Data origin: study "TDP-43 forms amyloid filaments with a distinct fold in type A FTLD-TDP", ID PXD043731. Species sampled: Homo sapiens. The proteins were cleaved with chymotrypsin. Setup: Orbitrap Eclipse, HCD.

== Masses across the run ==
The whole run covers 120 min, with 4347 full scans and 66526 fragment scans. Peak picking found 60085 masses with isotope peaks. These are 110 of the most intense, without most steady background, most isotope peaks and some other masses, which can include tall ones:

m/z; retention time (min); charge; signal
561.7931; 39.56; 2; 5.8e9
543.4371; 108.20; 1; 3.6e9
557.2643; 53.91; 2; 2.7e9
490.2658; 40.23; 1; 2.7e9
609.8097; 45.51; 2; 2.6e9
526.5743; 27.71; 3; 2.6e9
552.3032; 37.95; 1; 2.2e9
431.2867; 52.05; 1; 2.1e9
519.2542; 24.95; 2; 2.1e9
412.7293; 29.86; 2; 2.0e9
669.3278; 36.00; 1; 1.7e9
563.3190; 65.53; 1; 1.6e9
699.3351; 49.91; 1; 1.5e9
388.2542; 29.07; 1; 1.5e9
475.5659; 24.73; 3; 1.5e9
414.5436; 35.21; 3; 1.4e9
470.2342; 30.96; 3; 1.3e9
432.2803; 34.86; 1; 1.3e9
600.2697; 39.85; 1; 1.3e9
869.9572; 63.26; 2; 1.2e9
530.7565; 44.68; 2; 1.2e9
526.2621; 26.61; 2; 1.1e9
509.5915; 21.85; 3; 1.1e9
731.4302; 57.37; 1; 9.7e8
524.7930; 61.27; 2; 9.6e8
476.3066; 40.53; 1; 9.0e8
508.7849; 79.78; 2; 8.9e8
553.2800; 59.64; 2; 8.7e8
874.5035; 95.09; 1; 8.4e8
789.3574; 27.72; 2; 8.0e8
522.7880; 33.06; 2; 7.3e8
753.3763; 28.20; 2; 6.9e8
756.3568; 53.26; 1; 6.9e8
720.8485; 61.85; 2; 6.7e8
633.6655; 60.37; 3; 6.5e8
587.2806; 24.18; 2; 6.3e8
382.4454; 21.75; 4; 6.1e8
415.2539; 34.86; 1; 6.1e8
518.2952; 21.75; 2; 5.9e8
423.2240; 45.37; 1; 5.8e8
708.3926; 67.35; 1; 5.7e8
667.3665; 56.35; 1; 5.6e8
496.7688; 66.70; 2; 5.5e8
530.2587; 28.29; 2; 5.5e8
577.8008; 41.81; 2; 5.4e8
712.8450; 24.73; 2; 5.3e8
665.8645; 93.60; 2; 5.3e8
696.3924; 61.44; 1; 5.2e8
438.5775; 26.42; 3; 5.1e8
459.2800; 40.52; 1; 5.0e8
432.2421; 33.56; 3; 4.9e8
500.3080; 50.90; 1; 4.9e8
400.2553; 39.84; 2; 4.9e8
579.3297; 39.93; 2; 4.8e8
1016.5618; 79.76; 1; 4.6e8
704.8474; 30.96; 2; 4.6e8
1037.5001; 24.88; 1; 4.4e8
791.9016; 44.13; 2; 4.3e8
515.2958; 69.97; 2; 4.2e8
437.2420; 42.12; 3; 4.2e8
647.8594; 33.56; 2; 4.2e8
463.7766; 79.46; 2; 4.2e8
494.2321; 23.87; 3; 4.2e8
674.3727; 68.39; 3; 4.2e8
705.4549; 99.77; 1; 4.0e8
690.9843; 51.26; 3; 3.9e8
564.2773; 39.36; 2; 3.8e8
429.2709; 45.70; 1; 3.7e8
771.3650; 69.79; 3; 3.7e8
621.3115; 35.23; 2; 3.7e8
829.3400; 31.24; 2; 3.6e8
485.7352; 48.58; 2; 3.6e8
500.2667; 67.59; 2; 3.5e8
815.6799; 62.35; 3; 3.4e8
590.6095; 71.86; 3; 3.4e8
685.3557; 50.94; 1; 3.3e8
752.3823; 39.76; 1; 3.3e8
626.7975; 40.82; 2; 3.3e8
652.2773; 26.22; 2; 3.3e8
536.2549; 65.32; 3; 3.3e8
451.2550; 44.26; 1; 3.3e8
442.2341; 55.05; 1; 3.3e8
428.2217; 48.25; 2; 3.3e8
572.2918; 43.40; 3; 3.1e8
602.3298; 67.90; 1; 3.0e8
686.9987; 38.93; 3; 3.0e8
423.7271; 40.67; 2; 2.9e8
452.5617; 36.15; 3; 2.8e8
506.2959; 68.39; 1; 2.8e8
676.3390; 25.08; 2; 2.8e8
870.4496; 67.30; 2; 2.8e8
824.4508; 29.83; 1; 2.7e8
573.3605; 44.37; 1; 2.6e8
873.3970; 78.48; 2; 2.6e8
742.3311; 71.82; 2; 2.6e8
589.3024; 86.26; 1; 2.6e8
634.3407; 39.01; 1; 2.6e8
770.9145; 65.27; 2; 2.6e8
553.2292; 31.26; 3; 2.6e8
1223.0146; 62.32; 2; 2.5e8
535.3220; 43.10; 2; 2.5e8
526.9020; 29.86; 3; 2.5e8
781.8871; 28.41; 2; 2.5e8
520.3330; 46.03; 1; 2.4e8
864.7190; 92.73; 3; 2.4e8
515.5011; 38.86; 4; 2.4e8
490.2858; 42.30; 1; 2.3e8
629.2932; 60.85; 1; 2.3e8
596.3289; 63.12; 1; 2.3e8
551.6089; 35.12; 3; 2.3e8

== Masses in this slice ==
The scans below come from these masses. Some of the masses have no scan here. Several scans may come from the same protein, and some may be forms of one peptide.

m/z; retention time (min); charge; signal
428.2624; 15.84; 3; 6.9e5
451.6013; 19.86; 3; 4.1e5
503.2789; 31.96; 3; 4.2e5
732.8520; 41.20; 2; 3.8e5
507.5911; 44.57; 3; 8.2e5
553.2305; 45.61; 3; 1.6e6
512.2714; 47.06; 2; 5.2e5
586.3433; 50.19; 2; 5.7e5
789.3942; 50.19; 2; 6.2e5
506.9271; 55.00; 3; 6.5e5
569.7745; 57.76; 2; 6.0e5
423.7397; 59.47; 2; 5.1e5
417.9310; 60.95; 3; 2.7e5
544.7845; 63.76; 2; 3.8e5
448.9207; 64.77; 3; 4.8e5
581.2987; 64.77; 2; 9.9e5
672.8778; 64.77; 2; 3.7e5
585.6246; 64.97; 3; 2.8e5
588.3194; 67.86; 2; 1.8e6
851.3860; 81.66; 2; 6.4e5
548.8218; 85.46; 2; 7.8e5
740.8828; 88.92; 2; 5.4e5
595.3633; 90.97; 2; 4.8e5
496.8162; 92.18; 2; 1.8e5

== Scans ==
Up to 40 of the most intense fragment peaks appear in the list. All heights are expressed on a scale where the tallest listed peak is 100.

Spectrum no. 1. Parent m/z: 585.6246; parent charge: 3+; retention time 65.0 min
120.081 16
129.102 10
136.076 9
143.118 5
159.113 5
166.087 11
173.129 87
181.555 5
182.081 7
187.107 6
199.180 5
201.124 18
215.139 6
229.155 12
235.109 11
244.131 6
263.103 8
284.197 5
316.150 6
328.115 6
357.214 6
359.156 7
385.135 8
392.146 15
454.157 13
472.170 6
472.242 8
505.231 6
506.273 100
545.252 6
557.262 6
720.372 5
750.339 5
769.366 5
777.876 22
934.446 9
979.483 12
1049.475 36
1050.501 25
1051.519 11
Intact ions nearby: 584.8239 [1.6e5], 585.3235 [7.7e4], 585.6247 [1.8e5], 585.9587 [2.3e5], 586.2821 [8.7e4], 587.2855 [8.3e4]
Best match: TVDFEIATKEDPRSF
Probability correct: 0.99
From: Cytoplasmic dynein 1 heavy chain 1 (DYNC1H1, Q14204)
Interpreted peaks:
| m/z | ion |
|---|---|
| 166.087 | y1 +F |
| 506.273 | y4 +PRS |
| 750.339 | y6 +ED |
| 979.483 | y8 +TK |
| 777.876 | y13²⁺ |
| 201.124 | b2 +TV |
| 316.150 | b3 +D |
| 235.109 | y2-H2O |
| 769.366 | y13-NH3²⁺ |
| 173.129 | a2 |
| 263.103 | int(DF) |
| 392.146 | int(DFE) |
| 505.231 | int(DFEI) |
| 120.081 | imm. F |

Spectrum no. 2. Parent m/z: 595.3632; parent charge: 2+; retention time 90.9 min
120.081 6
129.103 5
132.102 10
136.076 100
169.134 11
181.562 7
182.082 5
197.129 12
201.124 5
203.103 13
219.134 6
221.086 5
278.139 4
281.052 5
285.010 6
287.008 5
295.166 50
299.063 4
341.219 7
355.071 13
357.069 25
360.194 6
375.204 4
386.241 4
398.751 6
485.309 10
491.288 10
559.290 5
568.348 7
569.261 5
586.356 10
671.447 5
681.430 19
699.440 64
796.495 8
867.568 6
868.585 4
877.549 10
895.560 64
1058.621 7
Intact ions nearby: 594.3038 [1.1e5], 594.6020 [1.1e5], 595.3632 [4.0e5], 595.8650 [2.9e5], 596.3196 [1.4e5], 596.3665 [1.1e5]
Best match: KASVVTLPVYL
Probability correct: 0.99
From: Cytoplasmic dynein 1 heavy chain 1 (DYNC1H1, Q14204)
Interpreted peaks:
| m/z | ion |
|---|---|
| 132.102 | y1 +L |
| 295.166 | y2 +Y |
| 491.288 | y4 +PV |
| 386.241 | b4 |
| 485.309 | b5 +V |
| 586.356 | b6 +T |
| 699.440 | b7 +L |
| 796.495 | b8 +P |
| 398.751 | b8²⁺ |
| 895.560 | b9 +V |
| 1058.621 | b10 +Y |
| 568.348 | b6-H2O |
| 681.430 | b7-H2O |
| 341.219 | b7-H2O²⁺ |
| 877.549 | b9-H2O |
| 671.447 | a7 |
| 867.568 | a9 |
| 169.134 | int(PV-CO) |
| 197.129 | int(PV) |
| 201.124 | int(VT) |
| 360.194 | int(PVY) |
| 136.076 | imm. Y |

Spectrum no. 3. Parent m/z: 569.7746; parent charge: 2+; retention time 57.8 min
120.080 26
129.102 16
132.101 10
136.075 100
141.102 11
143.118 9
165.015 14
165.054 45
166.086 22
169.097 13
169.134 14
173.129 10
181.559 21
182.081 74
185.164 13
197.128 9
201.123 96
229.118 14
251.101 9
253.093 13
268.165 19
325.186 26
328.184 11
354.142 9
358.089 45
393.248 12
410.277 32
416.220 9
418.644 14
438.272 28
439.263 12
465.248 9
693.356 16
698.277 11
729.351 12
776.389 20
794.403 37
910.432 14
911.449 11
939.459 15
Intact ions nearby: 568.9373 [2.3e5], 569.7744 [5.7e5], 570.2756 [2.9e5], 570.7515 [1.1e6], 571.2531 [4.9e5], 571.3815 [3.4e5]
Best match: DIVLHDTYY
Probability correct: 0.99
From: Cytochrome c oxidase subunit 1 (MT-CO1, P00395)
Interpreted peaks:
| m/z | ion |
|---|---|
| 182.081 | y1 +Y |
| 698.277 | y5 |
| 910.432 | y7 +VL |
| 229.118 | b2 +DI |
| 328.184 | b3 +V |
| 693.356 | b6 +LHD |
| 794.403 | b7 +T |
| 776.389 | b7-H2O |
| 939.459 | b8-H2O |
| 201.123 | a2 |
| 253.093 | int(HD) |
| 354.142 | int(HDT) |
| 465.248 | int(VLHD) |
| 136.075 | imm. Y |

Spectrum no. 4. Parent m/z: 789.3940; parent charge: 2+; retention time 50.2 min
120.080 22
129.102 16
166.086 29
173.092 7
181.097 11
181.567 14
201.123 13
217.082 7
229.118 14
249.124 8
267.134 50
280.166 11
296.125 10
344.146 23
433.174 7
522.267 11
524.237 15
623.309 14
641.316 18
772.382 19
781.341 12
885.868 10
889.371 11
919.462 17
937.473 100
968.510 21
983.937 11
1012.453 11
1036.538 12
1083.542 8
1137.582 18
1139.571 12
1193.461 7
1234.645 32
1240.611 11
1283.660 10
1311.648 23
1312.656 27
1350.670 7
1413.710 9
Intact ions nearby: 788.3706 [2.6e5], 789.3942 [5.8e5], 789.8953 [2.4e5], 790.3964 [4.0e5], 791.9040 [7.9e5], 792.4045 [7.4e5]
Best match: LDDPTVPRGSTTATF
Probability correct: 0.99
From: Glucose-6-phosphate 1-dehydrogenase (G6PD, P11413)
Interpreted peaks:
| m/z | ion |
|---|---|
| 166.086 | y1 +F |
| 267.134 | y2 +T |
| 937.473 | y9 |
| 1036.538 | y10 +V |
| 1137.582 | y11 +T |
| 1234.645 | y12 +P |
| 229.118 | b2 +LD |
| 344.146 | b3 +D |
| 641.316 | b6 +PTV |
| 1139.571 | b11 |
| 1240.611 | b12 +T |
| 1311.648 | b13 +A |
| 249.124 | y2-H2O |
| 919.462 | y9-H2O |
| 524.237 | b5-H2O |
| 623.309 | b6-H2O |
| 201.123 | a2 |
| 1283.660 | a13 |
| 173.092 | int(TA) |
| 120.080 | imm. F |
| 1312.656 | b13 13C |

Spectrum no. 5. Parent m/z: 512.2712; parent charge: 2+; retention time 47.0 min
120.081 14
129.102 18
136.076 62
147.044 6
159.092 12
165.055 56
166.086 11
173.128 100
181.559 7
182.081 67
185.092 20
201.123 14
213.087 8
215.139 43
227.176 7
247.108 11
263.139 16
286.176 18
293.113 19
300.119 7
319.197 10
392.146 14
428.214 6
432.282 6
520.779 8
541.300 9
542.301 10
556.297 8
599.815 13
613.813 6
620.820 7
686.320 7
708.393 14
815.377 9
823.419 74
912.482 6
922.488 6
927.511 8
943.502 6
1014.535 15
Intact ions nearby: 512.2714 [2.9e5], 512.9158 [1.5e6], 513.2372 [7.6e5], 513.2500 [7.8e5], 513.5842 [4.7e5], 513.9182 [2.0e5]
Best match: TVDFEIATK
Probability correct: 0.99
From: Cytoplasmic dynein 1 heavy chain 1 (DYNC1H1, Q14204)
Interpreted peaks:
| m/z | ion |
|---|---|
| 319.197 | y3 +ATK |
| 432.282 | y4 +I |
| 708.393 | y6 +FE |
| 823.419 | y7 +D |
| 922.488 | y8 +V |
| 201.123 | b2 +TV |
| 129.102 | y1-H2O |
| 173.128 | a2 |
| 286.176 | int(IAT) |
| 392.146 | int(DFE) |
| 120.081 | imm. F |

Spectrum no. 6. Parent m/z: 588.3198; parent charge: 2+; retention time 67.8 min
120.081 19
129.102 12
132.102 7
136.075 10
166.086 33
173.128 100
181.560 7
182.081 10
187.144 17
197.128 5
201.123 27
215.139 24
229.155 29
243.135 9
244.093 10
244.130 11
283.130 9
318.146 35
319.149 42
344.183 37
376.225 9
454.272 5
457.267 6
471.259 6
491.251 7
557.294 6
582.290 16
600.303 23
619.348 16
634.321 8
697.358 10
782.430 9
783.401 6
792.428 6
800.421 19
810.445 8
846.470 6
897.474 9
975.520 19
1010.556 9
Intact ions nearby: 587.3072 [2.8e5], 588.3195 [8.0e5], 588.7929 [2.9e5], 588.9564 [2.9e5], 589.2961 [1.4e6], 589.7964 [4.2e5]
Best match: TVENIKDPLF
Probability correct: 0.99
From: Cytoplasmic dynein 1 heavy chain 1 (DYNC1H1, Q14204)
Interpreted peaks:
| m/z | ion |
|---|---|
| 166.086 | y1 +F |
| 376.225 | y3 +PL |
| 491.251 | y4 +D |
| 619.348 | y5 +K |
| 846.470 | y7 +NI |
| 975.520 | y8 +E |
| 201.123 | b2 +TV |
| 557.294 | b5 +ENI |
| 800.421 | b7 +KD |
| 897.474 | b8 +P |
| 1010.556 | b9 +L |
| 783.401 | b7-NH3 |
| 173.128 | a2 |
| 244.093 | int(EN) |
| 244.130 | int(KD) |
| 454.272 | int(IKDP) |
| 471.259 | int(NIKD) |
| 120.081 | imm. F |

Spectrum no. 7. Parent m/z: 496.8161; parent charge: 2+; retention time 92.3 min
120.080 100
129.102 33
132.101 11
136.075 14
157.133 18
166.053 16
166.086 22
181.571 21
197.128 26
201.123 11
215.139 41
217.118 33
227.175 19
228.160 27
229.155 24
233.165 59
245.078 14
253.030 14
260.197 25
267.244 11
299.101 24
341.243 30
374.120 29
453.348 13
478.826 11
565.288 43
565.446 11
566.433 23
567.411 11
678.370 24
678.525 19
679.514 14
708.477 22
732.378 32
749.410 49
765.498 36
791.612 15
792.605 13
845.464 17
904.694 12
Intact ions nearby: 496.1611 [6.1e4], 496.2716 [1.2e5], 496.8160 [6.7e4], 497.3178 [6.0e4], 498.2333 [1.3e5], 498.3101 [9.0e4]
Best match: GGLGPIRIPL
Probability correct: 0.80
From: Peroxiredoxin-4 (PRDX4, Q13162), if the peptide is right
Interpreted peaks:
| m/z | ion |
|---|---|
| 132.101 | y1 +L |
| 229.155 | y2 +P |
| 708.477 | y6 |
| 765.498 | y7 +G |

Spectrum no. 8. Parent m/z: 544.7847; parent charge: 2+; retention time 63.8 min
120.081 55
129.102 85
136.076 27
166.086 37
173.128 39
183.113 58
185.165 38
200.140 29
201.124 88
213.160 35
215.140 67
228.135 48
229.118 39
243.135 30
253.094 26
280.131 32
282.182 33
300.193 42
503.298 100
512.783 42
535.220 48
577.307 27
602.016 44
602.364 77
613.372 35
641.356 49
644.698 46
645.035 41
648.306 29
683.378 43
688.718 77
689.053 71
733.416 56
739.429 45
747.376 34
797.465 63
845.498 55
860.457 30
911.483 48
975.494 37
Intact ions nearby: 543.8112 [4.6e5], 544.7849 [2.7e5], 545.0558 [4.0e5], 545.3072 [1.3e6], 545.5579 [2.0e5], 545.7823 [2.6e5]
Best match: LDIVLHDTY
Probability correct: 0.98
From: Cytochrome c oxidase subunit 1 (MT-CO1, P00395)
Interpreted peaks:
| m/z | ion |
|---|---|
| 535.220 | y4 |
| 648.306 | y5 +L |
| 747.376 | y6 +V |
| 860.457 | y7 +I |
| 975.494 | y8 +D |
| 229.118 | b2 +LD |
| 201.124 | a2 |
| 136.076 | imm. Y |

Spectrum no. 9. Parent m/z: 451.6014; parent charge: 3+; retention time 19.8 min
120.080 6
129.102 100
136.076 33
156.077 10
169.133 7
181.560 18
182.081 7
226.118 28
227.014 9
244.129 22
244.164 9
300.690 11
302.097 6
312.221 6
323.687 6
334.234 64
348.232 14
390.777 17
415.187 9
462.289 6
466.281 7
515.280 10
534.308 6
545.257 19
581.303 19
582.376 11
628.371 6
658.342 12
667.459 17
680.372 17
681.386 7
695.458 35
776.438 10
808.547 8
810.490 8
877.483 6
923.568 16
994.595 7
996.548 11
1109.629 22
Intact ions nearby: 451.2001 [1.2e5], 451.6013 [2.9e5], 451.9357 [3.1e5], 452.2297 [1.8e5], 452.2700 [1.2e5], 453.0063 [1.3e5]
Best match: IKRTPVIDADKP
Probability correct: 0.90
From: Cytoplasmic dynein 1 heavy chain 1 (DYNC1H1, Q14204)
Interpreted peaks:
| m/z | ion |
|---|---|
| 244.164 | y2 +KP |
| 545.257 | y5 +DAD |
| 658.342 | y6 +I |
| 695.458 | b6 |
| 348.232 | b6²⁺ |
| 808.547 | b7 +I |
| 923.568 | b8 +D |
| 462.289 | b8²⁺ |
| 994.595 | b9 +A |
| 1109.629 | b10 +D |
| 667.459 | a6 |
| 302.097 | int(DAD) |

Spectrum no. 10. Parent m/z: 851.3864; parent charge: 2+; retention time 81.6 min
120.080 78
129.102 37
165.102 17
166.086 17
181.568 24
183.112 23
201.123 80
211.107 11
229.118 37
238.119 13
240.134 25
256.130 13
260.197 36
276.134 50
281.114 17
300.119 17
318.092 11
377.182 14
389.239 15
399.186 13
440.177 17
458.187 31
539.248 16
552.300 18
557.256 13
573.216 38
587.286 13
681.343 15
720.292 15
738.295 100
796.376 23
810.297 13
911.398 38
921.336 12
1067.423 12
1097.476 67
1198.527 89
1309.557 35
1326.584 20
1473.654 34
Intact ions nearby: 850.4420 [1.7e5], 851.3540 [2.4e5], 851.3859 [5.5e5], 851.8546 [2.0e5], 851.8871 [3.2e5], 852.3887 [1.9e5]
Best match: EVFQTWDDEYEKL
Probability correct: 0.99
From: Cytoplasmic dynein 1 heavy chain 1 (DYNC1H1, Q14204)
Interpreted peaks:
| m/z | ion |
|---|---|
| 260.197 | y2 +KL |
| 389.239 | y3 +E |
| 552.300 | y4 +Y |
| 681.343 | y5 +E |
| 796.376 | y6 +D |
| 911.398 | y7 +D |
| 1097.476 | y8 +W |
| 1198.527 | y9 +T |
| 1326.584 | y10 +Q |
| 1473.654 | y11 +F |
| 229.118 | b2 +EV |
| 1309.557 | y10-NH3 |
| 211.107 | b2-H2O |
| 587.286 | b5-H2O |
| 201.123 | a2 |
| 276.134 | int(FQ) |
| 377.182 | int(FQT) |
| 120.080 | imm. F |

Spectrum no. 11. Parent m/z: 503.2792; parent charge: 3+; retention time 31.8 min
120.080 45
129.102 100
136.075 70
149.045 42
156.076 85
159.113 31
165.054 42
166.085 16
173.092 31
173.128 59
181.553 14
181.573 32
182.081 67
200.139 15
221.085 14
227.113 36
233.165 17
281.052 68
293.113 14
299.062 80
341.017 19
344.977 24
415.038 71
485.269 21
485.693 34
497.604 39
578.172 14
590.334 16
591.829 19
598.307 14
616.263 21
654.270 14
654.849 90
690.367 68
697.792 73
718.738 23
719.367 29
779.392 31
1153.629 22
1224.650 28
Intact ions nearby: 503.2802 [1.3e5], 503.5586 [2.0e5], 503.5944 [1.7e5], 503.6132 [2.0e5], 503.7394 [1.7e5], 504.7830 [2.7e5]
Best match: KALERLEGVEGVAH
Probability correct: 0.90
From: Cytoplasmic dynein 1 heavy chain 1 (DYNC1H1, Q14204)
Interpreted peaks:
| m/z | ion |
|---|---|
| 156.076 | y1 +H |
| 227.113 | y2 +A |
| 598.307 | y11²⁺ |
| 654.849 | y12²⁺ +L |
| 690.367 | y13²⁺ +A |
| 200.139 | b2 +KA |
| 591.829 | b11²⁺ |
| 497.604 | p-NH3³⁺ |

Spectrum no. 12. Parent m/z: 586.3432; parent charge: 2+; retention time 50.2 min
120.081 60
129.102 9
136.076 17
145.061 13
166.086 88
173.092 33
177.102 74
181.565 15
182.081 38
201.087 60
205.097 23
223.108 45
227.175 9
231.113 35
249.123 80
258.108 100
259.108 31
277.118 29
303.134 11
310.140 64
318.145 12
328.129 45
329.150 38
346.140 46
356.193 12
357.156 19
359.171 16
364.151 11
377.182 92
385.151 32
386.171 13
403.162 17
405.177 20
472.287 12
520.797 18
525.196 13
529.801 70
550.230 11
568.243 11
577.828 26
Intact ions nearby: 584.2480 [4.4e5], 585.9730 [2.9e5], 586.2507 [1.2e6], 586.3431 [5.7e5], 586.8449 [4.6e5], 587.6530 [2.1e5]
Best match: no confident match

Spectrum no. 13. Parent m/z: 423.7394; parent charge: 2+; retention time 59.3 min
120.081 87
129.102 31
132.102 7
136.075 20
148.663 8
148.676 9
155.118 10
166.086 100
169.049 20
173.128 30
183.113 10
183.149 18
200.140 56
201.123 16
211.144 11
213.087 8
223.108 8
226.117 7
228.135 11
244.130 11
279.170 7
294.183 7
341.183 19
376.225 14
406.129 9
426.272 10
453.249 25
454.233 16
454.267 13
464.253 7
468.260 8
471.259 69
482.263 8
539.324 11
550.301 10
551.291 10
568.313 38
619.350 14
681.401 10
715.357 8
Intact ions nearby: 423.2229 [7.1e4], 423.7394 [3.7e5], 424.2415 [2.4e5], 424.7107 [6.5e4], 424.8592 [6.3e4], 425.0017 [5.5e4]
Against scan 6, the neutral mass is about 329.16 Da lighter. Recurring here: scan 6's y1, y3 and y5. Moved by the same mass: scan 6's b5 to 228.135 (b2 here), b7 to 471.259 (b4 here), b8 to 568.313 (b5 here), b9 to 681.401 (b6 here).
Best match: NIKDPLF
Probability correct: 0.95
From: Cytoplasmic dynein 1 heavy chain 1 (DYNC1H1, Q14204)
Interpreted peaks:
| m/z | ion |
|---|---|
| 166.086 | y1 +F |
| 279.170 | y2 +L |
| 376.225 | y3 +P |
| 619.350 | y5 +KD |
| 228.135 | b2 +NI |
| 471.259 | b4 +KD |
| 568.313 | b5 +P |
| 681.401 | b6 +L |
| 453.249 | b4-H2O |
| 454.233 | b4-NH3 |
| 550.301 | b5-H2O |
| 551.291 | b5-NH3 |
| 200.140 | a2 |
| 183.149 | int(PL-CO) |
| 211.144 | int(PL) |
| 213.087 | int(DP) |
| 244.130 | int(KD) |
| 341.183 | int(KDP) |
| 454.267 | int(IKDP) |
| 120.081 | imm. F |

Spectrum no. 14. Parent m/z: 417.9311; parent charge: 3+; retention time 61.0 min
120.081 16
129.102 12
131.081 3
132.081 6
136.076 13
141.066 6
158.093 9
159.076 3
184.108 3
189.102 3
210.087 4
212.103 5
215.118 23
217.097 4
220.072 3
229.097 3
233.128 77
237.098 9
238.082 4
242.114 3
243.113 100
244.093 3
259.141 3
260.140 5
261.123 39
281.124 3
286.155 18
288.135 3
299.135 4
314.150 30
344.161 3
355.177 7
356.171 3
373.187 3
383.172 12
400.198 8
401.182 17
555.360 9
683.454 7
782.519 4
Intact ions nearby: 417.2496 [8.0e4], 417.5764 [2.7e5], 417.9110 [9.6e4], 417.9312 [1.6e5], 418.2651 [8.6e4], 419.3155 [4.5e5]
Best match: INELVKGILPR
Probability correct: 0.50
From: Cytoplasmic dynein 1 heavy chain 1 (DYNC1H1, Q14204), if the peptide is right
Interpreted peaks:
| m/z | ion |
|---|---|
| 555.360 | y5 |
| 683.454 | y6 +K |
| 782.519 | y7 +V |
| 158.093 | y1-NH3 |

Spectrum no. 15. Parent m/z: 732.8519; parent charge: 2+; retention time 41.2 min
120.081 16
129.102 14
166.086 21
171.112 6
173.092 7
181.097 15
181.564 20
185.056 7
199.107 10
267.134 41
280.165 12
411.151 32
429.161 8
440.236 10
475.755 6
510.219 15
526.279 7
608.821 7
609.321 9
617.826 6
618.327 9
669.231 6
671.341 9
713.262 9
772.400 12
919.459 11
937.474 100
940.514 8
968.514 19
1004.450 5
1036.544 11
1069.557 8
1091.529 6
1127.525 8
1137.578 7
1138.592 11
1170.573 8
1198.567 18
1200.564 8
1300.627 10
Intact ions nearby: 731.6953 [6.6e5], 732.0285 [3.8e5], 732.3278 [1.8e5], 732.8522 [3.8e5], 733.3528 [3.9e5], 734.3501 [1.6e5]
Relative to scan 4, this peptide measures about 113.08 Da lighter. Shared peaks include scan 4's y1, y2, y9, y10 and y11. Shifted by that mass: that scan's b12 to 1127.525 (b11 here), b13 to 1198.567 (b12 here).
Best match: DDPTVPRGSTTATF
Probability correct: 0.99
From: Glucose-6-phosphate 1-dehydrogenase (G6PD, P11413)
Interpreted peaks:
| m/z | ion |
|---|---|
| 166.086 | y1 +F |
| 267.134 | y2 +T |
| 937.474 | y9 |
| 1036.544 | y10 +V |
| 1137.578 | y11 +T |
| 617.826 | y12²⁺ +P |
| 429.161 | b4 |
| 1127.525 | b11 |
| 1198.567 | b12 +A |
| 919.459 | y9-H2O |
| 608.821 | y12-H2O²⁺ |
| 411.151 | b4-H2O |
| 510.219 | b5-H2O |
| 1170.573 | a12 |
| 171.112 | int(PT-CO) |
| 173.092 | int(TA) |
| 181.097 | int(PT-H2O) |
| 199.107 | int(PT) |
| 120.081 | imm. F |
| 609.321 | y12-H2O²⁺ 13C |

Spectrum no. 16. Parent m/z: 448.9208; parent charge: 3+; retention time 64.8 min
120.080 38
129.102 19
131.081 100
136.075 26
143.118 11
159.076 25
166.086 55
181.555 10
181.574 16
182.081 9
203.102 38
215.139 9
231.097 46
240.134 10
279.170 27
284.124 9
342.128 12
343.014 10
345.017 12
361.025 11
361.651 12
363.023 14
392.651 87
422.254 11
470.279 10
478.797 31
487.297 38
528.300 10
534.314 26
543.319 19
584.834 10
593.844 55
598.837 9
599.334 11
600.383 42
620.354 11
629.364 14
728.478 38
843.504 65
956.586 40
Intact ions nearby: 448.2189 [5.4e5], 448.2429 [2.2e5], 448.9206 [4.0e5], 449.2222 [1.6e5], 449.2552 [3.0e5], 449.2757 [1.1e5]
Best match: SATELDKIRQAL
Probability correct: 0.99
From: Cytoplasmic dynein 1 heavy chain 1 (DYNC1H1, Q14204)
Interpreted peaks:
| m/z | ion |
|---|---|
| 487.297 | y4 |
| 600.383 | y5 +I |
| 728.478 | y6 +K |
| 843.504 | y7 +D |
| 422.254 | y7²⁺ |
| 956.586 | y8 +L |
| 478.797 | y8²⁺ |
| 543.319 | y9²⁺ +E |
| 593.844 | y10²⁺ +T |
| 629.364 | y11²⁺ +A |
| 159.076 | b2 +SA |
| 534.314 | y9-H2O²⁺ |
| 584.834 | y10-H2O²⁺ |
| 620.354 | y11-H2O²⁺ |
| 131.081 | a2 |
| 203.102 | int(TE-CO) |
| 231.097 | int(TE) |

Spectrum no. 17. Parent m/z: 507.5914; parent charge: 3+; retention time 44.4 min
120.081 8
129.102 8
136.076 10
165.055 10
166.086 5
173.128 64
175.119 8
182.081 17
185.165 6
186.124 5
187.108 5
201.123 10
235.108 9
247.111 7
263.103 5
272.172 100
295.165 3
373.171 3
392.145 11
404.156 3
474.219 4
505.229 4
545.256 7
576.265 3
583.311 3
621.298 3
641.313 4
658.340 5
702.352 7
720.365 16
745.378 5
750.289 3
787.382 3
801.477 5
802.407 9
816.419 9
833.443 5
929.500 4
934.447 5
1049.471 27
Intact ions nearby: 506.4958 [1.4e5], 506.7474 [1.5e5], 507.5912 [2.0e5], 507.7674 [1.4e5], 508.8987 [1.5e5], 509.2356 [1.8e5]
Against scan 1, the neutral mass is about 234.10 Da lighter. Shared peaks include that scan's b2. Moved by the same mass: scan 1's y4 to 272.172 (y2 here), y8 to 745.378 (y6 here).
Best match: TVDFEIATKEDPR
Probability correct: 0.99
From: Cytoplasmic dynein 1 heavy chain 1 (DYNC1H1, Q14204)
Interpreted peaks:
| m/z | ion |
|---|---|
| 175.119 | y1 +R |
| 272.172 | y2 +P |
| 745.378 | y6 |
| 816.419 | y7 +A |
| 929.500 | y8 +I |
| 201.123 | b2 +TV |
| 173.128 | a2 |
| 235.108 | int(DF-CO) |
| 263.103 | int(DF) |
| 373.171 | int(KED) |
| 392.145 | int(DFE) |
| 474.219 | int(TKED) |
| 505.229 | int(DFEI) |
| 120.081 | imm. F |

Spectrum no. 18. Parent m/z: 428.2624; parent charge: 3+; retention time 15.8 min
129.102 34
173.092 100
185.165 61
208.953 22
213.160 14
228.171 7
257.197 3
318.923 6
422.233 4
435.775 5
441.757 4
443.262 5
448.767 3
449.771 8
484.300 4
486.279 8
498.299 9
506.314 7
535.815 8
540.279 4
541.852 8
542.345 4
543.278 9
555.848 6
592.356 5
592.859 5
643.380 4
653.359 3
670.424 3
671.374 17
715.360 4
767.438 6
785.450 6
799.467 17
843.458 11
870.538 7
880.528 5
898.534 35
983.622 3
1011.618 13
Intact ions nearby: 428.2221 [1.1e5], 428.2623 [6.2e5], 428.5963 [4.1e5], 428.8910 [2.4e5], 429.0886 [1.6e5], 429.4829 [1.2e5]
Best match: VIVKKGEKDIPG
Probability correct: 0.99
From: Small ribosomal subunit protein eS6 (RPS6, P62753)
Interpreted peaks:
| m/z | ion |
|---|---|
| 173.092 | y2 +PG |
| 715.360 | y7 |
| 843.458 | y8 +K |
| 422.233 | y8²⁺ |
| 486.279 | y9²⁺ +K |
| 535.815 | y10²⁺ +V |
| 592.356 | y11²⁺ +I |
| 213.160 | b2 +VI |
| 555.848 | b10²⁺ |
| 185.165 | a2 |
| 228.171 | int(VK) |
| 257.197 | int(KK) |
| 443.262 | int(KKGE) |
| 592.859 | y11²⁺ 13C |

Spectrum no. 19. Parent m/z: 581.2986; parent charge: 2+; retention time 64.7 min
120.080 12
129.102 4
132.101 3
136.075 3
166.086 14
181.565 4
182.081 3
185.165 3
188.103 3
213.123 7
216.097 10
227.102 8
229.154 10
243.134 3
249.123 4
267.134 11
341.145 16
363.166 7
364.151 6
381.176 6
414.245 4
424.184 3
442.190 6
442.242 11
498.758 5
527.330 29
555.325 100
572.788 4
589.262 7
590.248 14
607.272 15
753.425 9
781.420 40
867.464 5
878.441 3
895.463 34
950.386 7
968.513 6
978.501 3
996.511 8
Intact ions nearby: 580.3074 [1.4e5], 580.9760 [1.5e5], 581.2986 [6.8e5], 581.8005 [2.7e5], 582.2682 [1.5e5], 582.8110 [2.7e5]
Best match: RDGLLPENTF
Probability correct: 0.99
From: Glucose-6-phosphate 1-dehydrogenase (G6PD, P11413)
Interpreted peaks:
| m/z | ion |
|---|---|
| 166.086 | y1 +F |
| 267.134 | y2 +T |
| 381.176 | y3 +N |
| 607.272 | y5 +PE |
| 442.242 | b4 |
| 555.325 | b5 +L |
| 781.420 | b7 +PE |
| 895.463 | b8 +N |
| 996.511 | b9 +T |
| 498.758 | b9²⁺ |
| 249.123 | y2-H2O |
| 363.166 | y3-H2O |
| 364.151 | y3-NH3 |
| 589.262 | y5-H2O |
| 590.248 | y5-NH3 |
| 878.441 | b8-NH3 |
| 978.501 | b9-H2O |
| 414.245 | a4 |
| 527.330 | a5 |
| 753.425 | a7 |
| 867.464 | a8 |
| 968.513 | a9 |
| 572.788 | p-NH3²⁺ |
| 188.103 | int(NT-CO) |
| 216.097 | int(NT) |
| 227.102 | int(PE) |
| 341.145 | int(PEN) |
| 442.190 | int(PENT) |
| 120.080 | imm. F |

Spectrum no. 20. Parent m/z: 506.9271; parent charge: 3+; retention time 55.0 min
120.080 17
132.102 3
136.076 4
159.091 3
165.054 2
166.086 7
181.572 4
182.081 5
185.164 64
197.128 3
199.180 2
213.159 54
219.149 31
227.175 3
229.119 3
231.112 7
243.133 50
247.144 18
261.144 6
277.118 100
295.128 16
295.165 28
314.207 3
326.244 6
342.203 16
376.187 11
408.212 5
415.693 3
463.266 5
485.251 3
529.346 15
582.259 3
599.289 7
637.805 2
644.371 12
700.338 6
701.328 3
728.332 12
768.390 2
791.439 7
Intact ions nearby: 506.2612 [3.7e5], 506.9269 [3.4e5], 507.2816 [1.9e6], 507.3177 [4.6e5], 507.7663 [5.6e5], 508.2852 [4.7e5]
Best match: GGRVDNEFDQRLL
Probability correct: 0.90
From: Cytoplasmic dynein 1 heavy chain 1 (DYNC1H1, Q14204)
Interpreted peaks:
| m/z | ion |
|---|---|
| 132.102 | y1 +L |
| 529.346 | y4 +QRL |
| 644.371 | y5 +D |
| 791.439 | y6 +F |
| 485.251 | b5 |
| 599.289 | b6 +N |
| 728.332 | b7 +E |
| 227.175 | y2-H2O |
| 582.259 | b6-NH3 |
| 700.338 | a7 |
| 120.080 | imm. F |

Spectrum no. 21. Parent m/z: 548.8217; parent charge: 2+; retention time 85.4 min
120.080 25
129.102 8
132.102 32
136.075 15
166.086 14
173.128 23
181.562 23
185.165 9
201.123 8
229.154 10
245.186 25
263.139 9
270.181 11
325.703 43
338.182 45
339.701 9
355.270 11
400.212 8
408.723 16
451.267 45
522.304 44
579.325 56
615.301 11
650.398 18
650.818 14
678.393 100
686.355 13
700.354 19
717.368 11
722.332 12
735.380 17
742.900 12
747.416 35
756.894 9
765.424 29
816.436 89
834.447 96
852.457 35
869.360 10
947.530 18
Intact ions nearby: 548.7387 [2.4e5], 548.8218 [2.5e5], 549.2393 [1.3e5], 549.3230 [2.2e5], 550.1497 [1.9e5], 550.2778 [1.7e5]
Best match: SLHLAGVSSIL
Probability correct: 0.99
From: Cytochrome c oxidase subunit 1 (MT-CO1, P00395)
Interpreted peaks:
| m/z | ion |
|---|---|
| 132.102 | y1 +L |
| 245.186 | y2 +I |
| 201.123 | b2 +SL |
| 338.182 | b3 +H |
| 451.267 | b4 +L |
| 522.304 | b5 +A |
| 579.325 | b6 +G |
| 678.393 | b7 +V |
| 339.701 | b7²⁺ |
| 765.424 | b8 +S |
| 852.457 | b9 +S |
| 747.416 | b8-H2O |
| 834.447 | b9-H2O |
| 947.530 | b10-H2O |
| 173.128 | a2 |
| 650.398 | a7 |

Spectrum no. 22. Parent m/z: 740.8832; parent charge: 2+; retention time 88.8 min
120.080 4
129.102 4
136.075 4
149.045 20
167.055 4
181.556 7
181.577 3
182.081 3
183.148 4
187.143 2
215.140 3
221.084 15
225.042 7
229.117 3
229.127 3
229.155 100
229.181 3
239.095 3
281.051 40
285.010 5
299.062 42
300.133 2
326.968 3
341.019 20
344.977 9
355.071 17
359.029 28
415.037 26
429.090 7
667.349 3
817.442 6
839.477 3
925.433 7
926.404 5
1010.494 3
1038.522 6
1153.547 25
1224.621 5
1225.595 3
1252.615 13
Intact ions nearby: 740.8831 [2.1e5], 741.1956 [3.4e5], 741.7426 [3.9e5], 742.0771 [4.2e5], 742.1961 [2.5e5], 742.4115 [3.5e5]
Best match: KVFYEEELDVPL
Probability correct: 0.90
From: Cytoplasmic dynein 1 heavy chain 1 (DYNC1H1, Q14204)
Interpreted peaks:
| m/z | ion |
|---|---|
| 229.155 | y2 +PL |
| 667.349 | b5 |
| 925.433 | b7 +EE |
| 1038.522 | b8 +L |
| 1153.547 | b9 +D |
| 1252.615 | b10 +V |
| 1224.621 | a10 |
| 120.080 | imm. F |
| 136.075 | imm. Y |

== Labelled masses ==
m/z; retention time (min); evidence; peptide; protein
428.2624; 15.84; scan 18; VIVKKGEKDIPG; RPS6
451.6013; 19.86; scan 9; IKRTPVIDADKP; DYNC1H1
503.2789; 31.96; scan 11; KALERLEGVEGVAH; DYNC1H1
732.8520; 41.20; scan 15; DDPTVPRGSTTATF; G6PD
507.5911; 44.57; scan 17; TVDFEIATKEDPR; DYNC1H1
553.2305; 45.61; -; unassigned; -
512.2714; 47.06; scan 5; TVDFEIATK; DYNC1H1
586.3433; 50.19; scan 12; unassigned; -
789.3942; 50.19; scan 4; LDDPTVPRGSTTATF; G6PD
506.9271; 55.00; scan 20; GGRVDNEFDQRLL; DYNC1H1
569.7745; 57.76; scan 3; DIVLHDTYY; MT-CO1
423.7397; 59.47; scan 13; NIKDPLF; DYNC1H1
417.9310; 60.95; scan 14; INELVKGILPR (uncertain); DYNC1H1, if the peptide is right
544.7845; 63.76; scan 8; LDIVLHDTY; MT-CO1
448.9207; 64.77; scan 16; SATELDKIRQAL; DYNC1H1
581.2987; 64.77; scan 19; RDGLLPENTF; G6PD
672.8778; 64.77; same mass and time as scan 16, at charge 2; SATELDKIRQAL; DYNC1H1
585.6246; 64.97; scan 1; TVDFEIATKEDPRSF; DYNC1H1
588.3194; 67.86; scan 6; TVENIKDPLF; DYNC1H1
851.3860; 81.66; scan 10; EVFQTWDDEYEKL; DYNC1H1
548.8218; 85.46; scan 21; SLHLAGVSSIL; MT-CO1
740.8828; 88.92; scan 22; KVFYEEELDVPL; DYNC1H1
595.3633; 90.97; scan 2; KASVVTLPVYL; DYNC1H1
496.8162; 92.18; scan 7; GGLGPIRIPL (uncertain); PRDX4, if the peptide is right

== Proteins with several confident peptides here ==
- Scans 1, 2, 5, 6, 9, 10, 11, 13, 16, 17, 20 and 22: 12 peptides of Cytoplasmic dynein 1 heavy chain 1 (DYNC1H1, Q14204). These scans cover residues 119-130, 346-357, 418-430, 2239-2252, 2898-2909, 4253-4265, 4401-4410, 4601-4611 and 4621-4635 of its 4646 residues. Scan 14 may belong here too.
- Scans 3, 8 and 21: 3 peptides of Cytochrome c oxidase subunit 1 (MT-CO1, P00395). These scans cover residues 149-159 and 363-372 of its 513 residues.
- Scans 4, 15 and 19: 3 peptides of Glucose-6-phosphate 1-dehydrogenase (G6PD, P11413). These scans cover residues 57-66 and 323-337 of its 515 residues.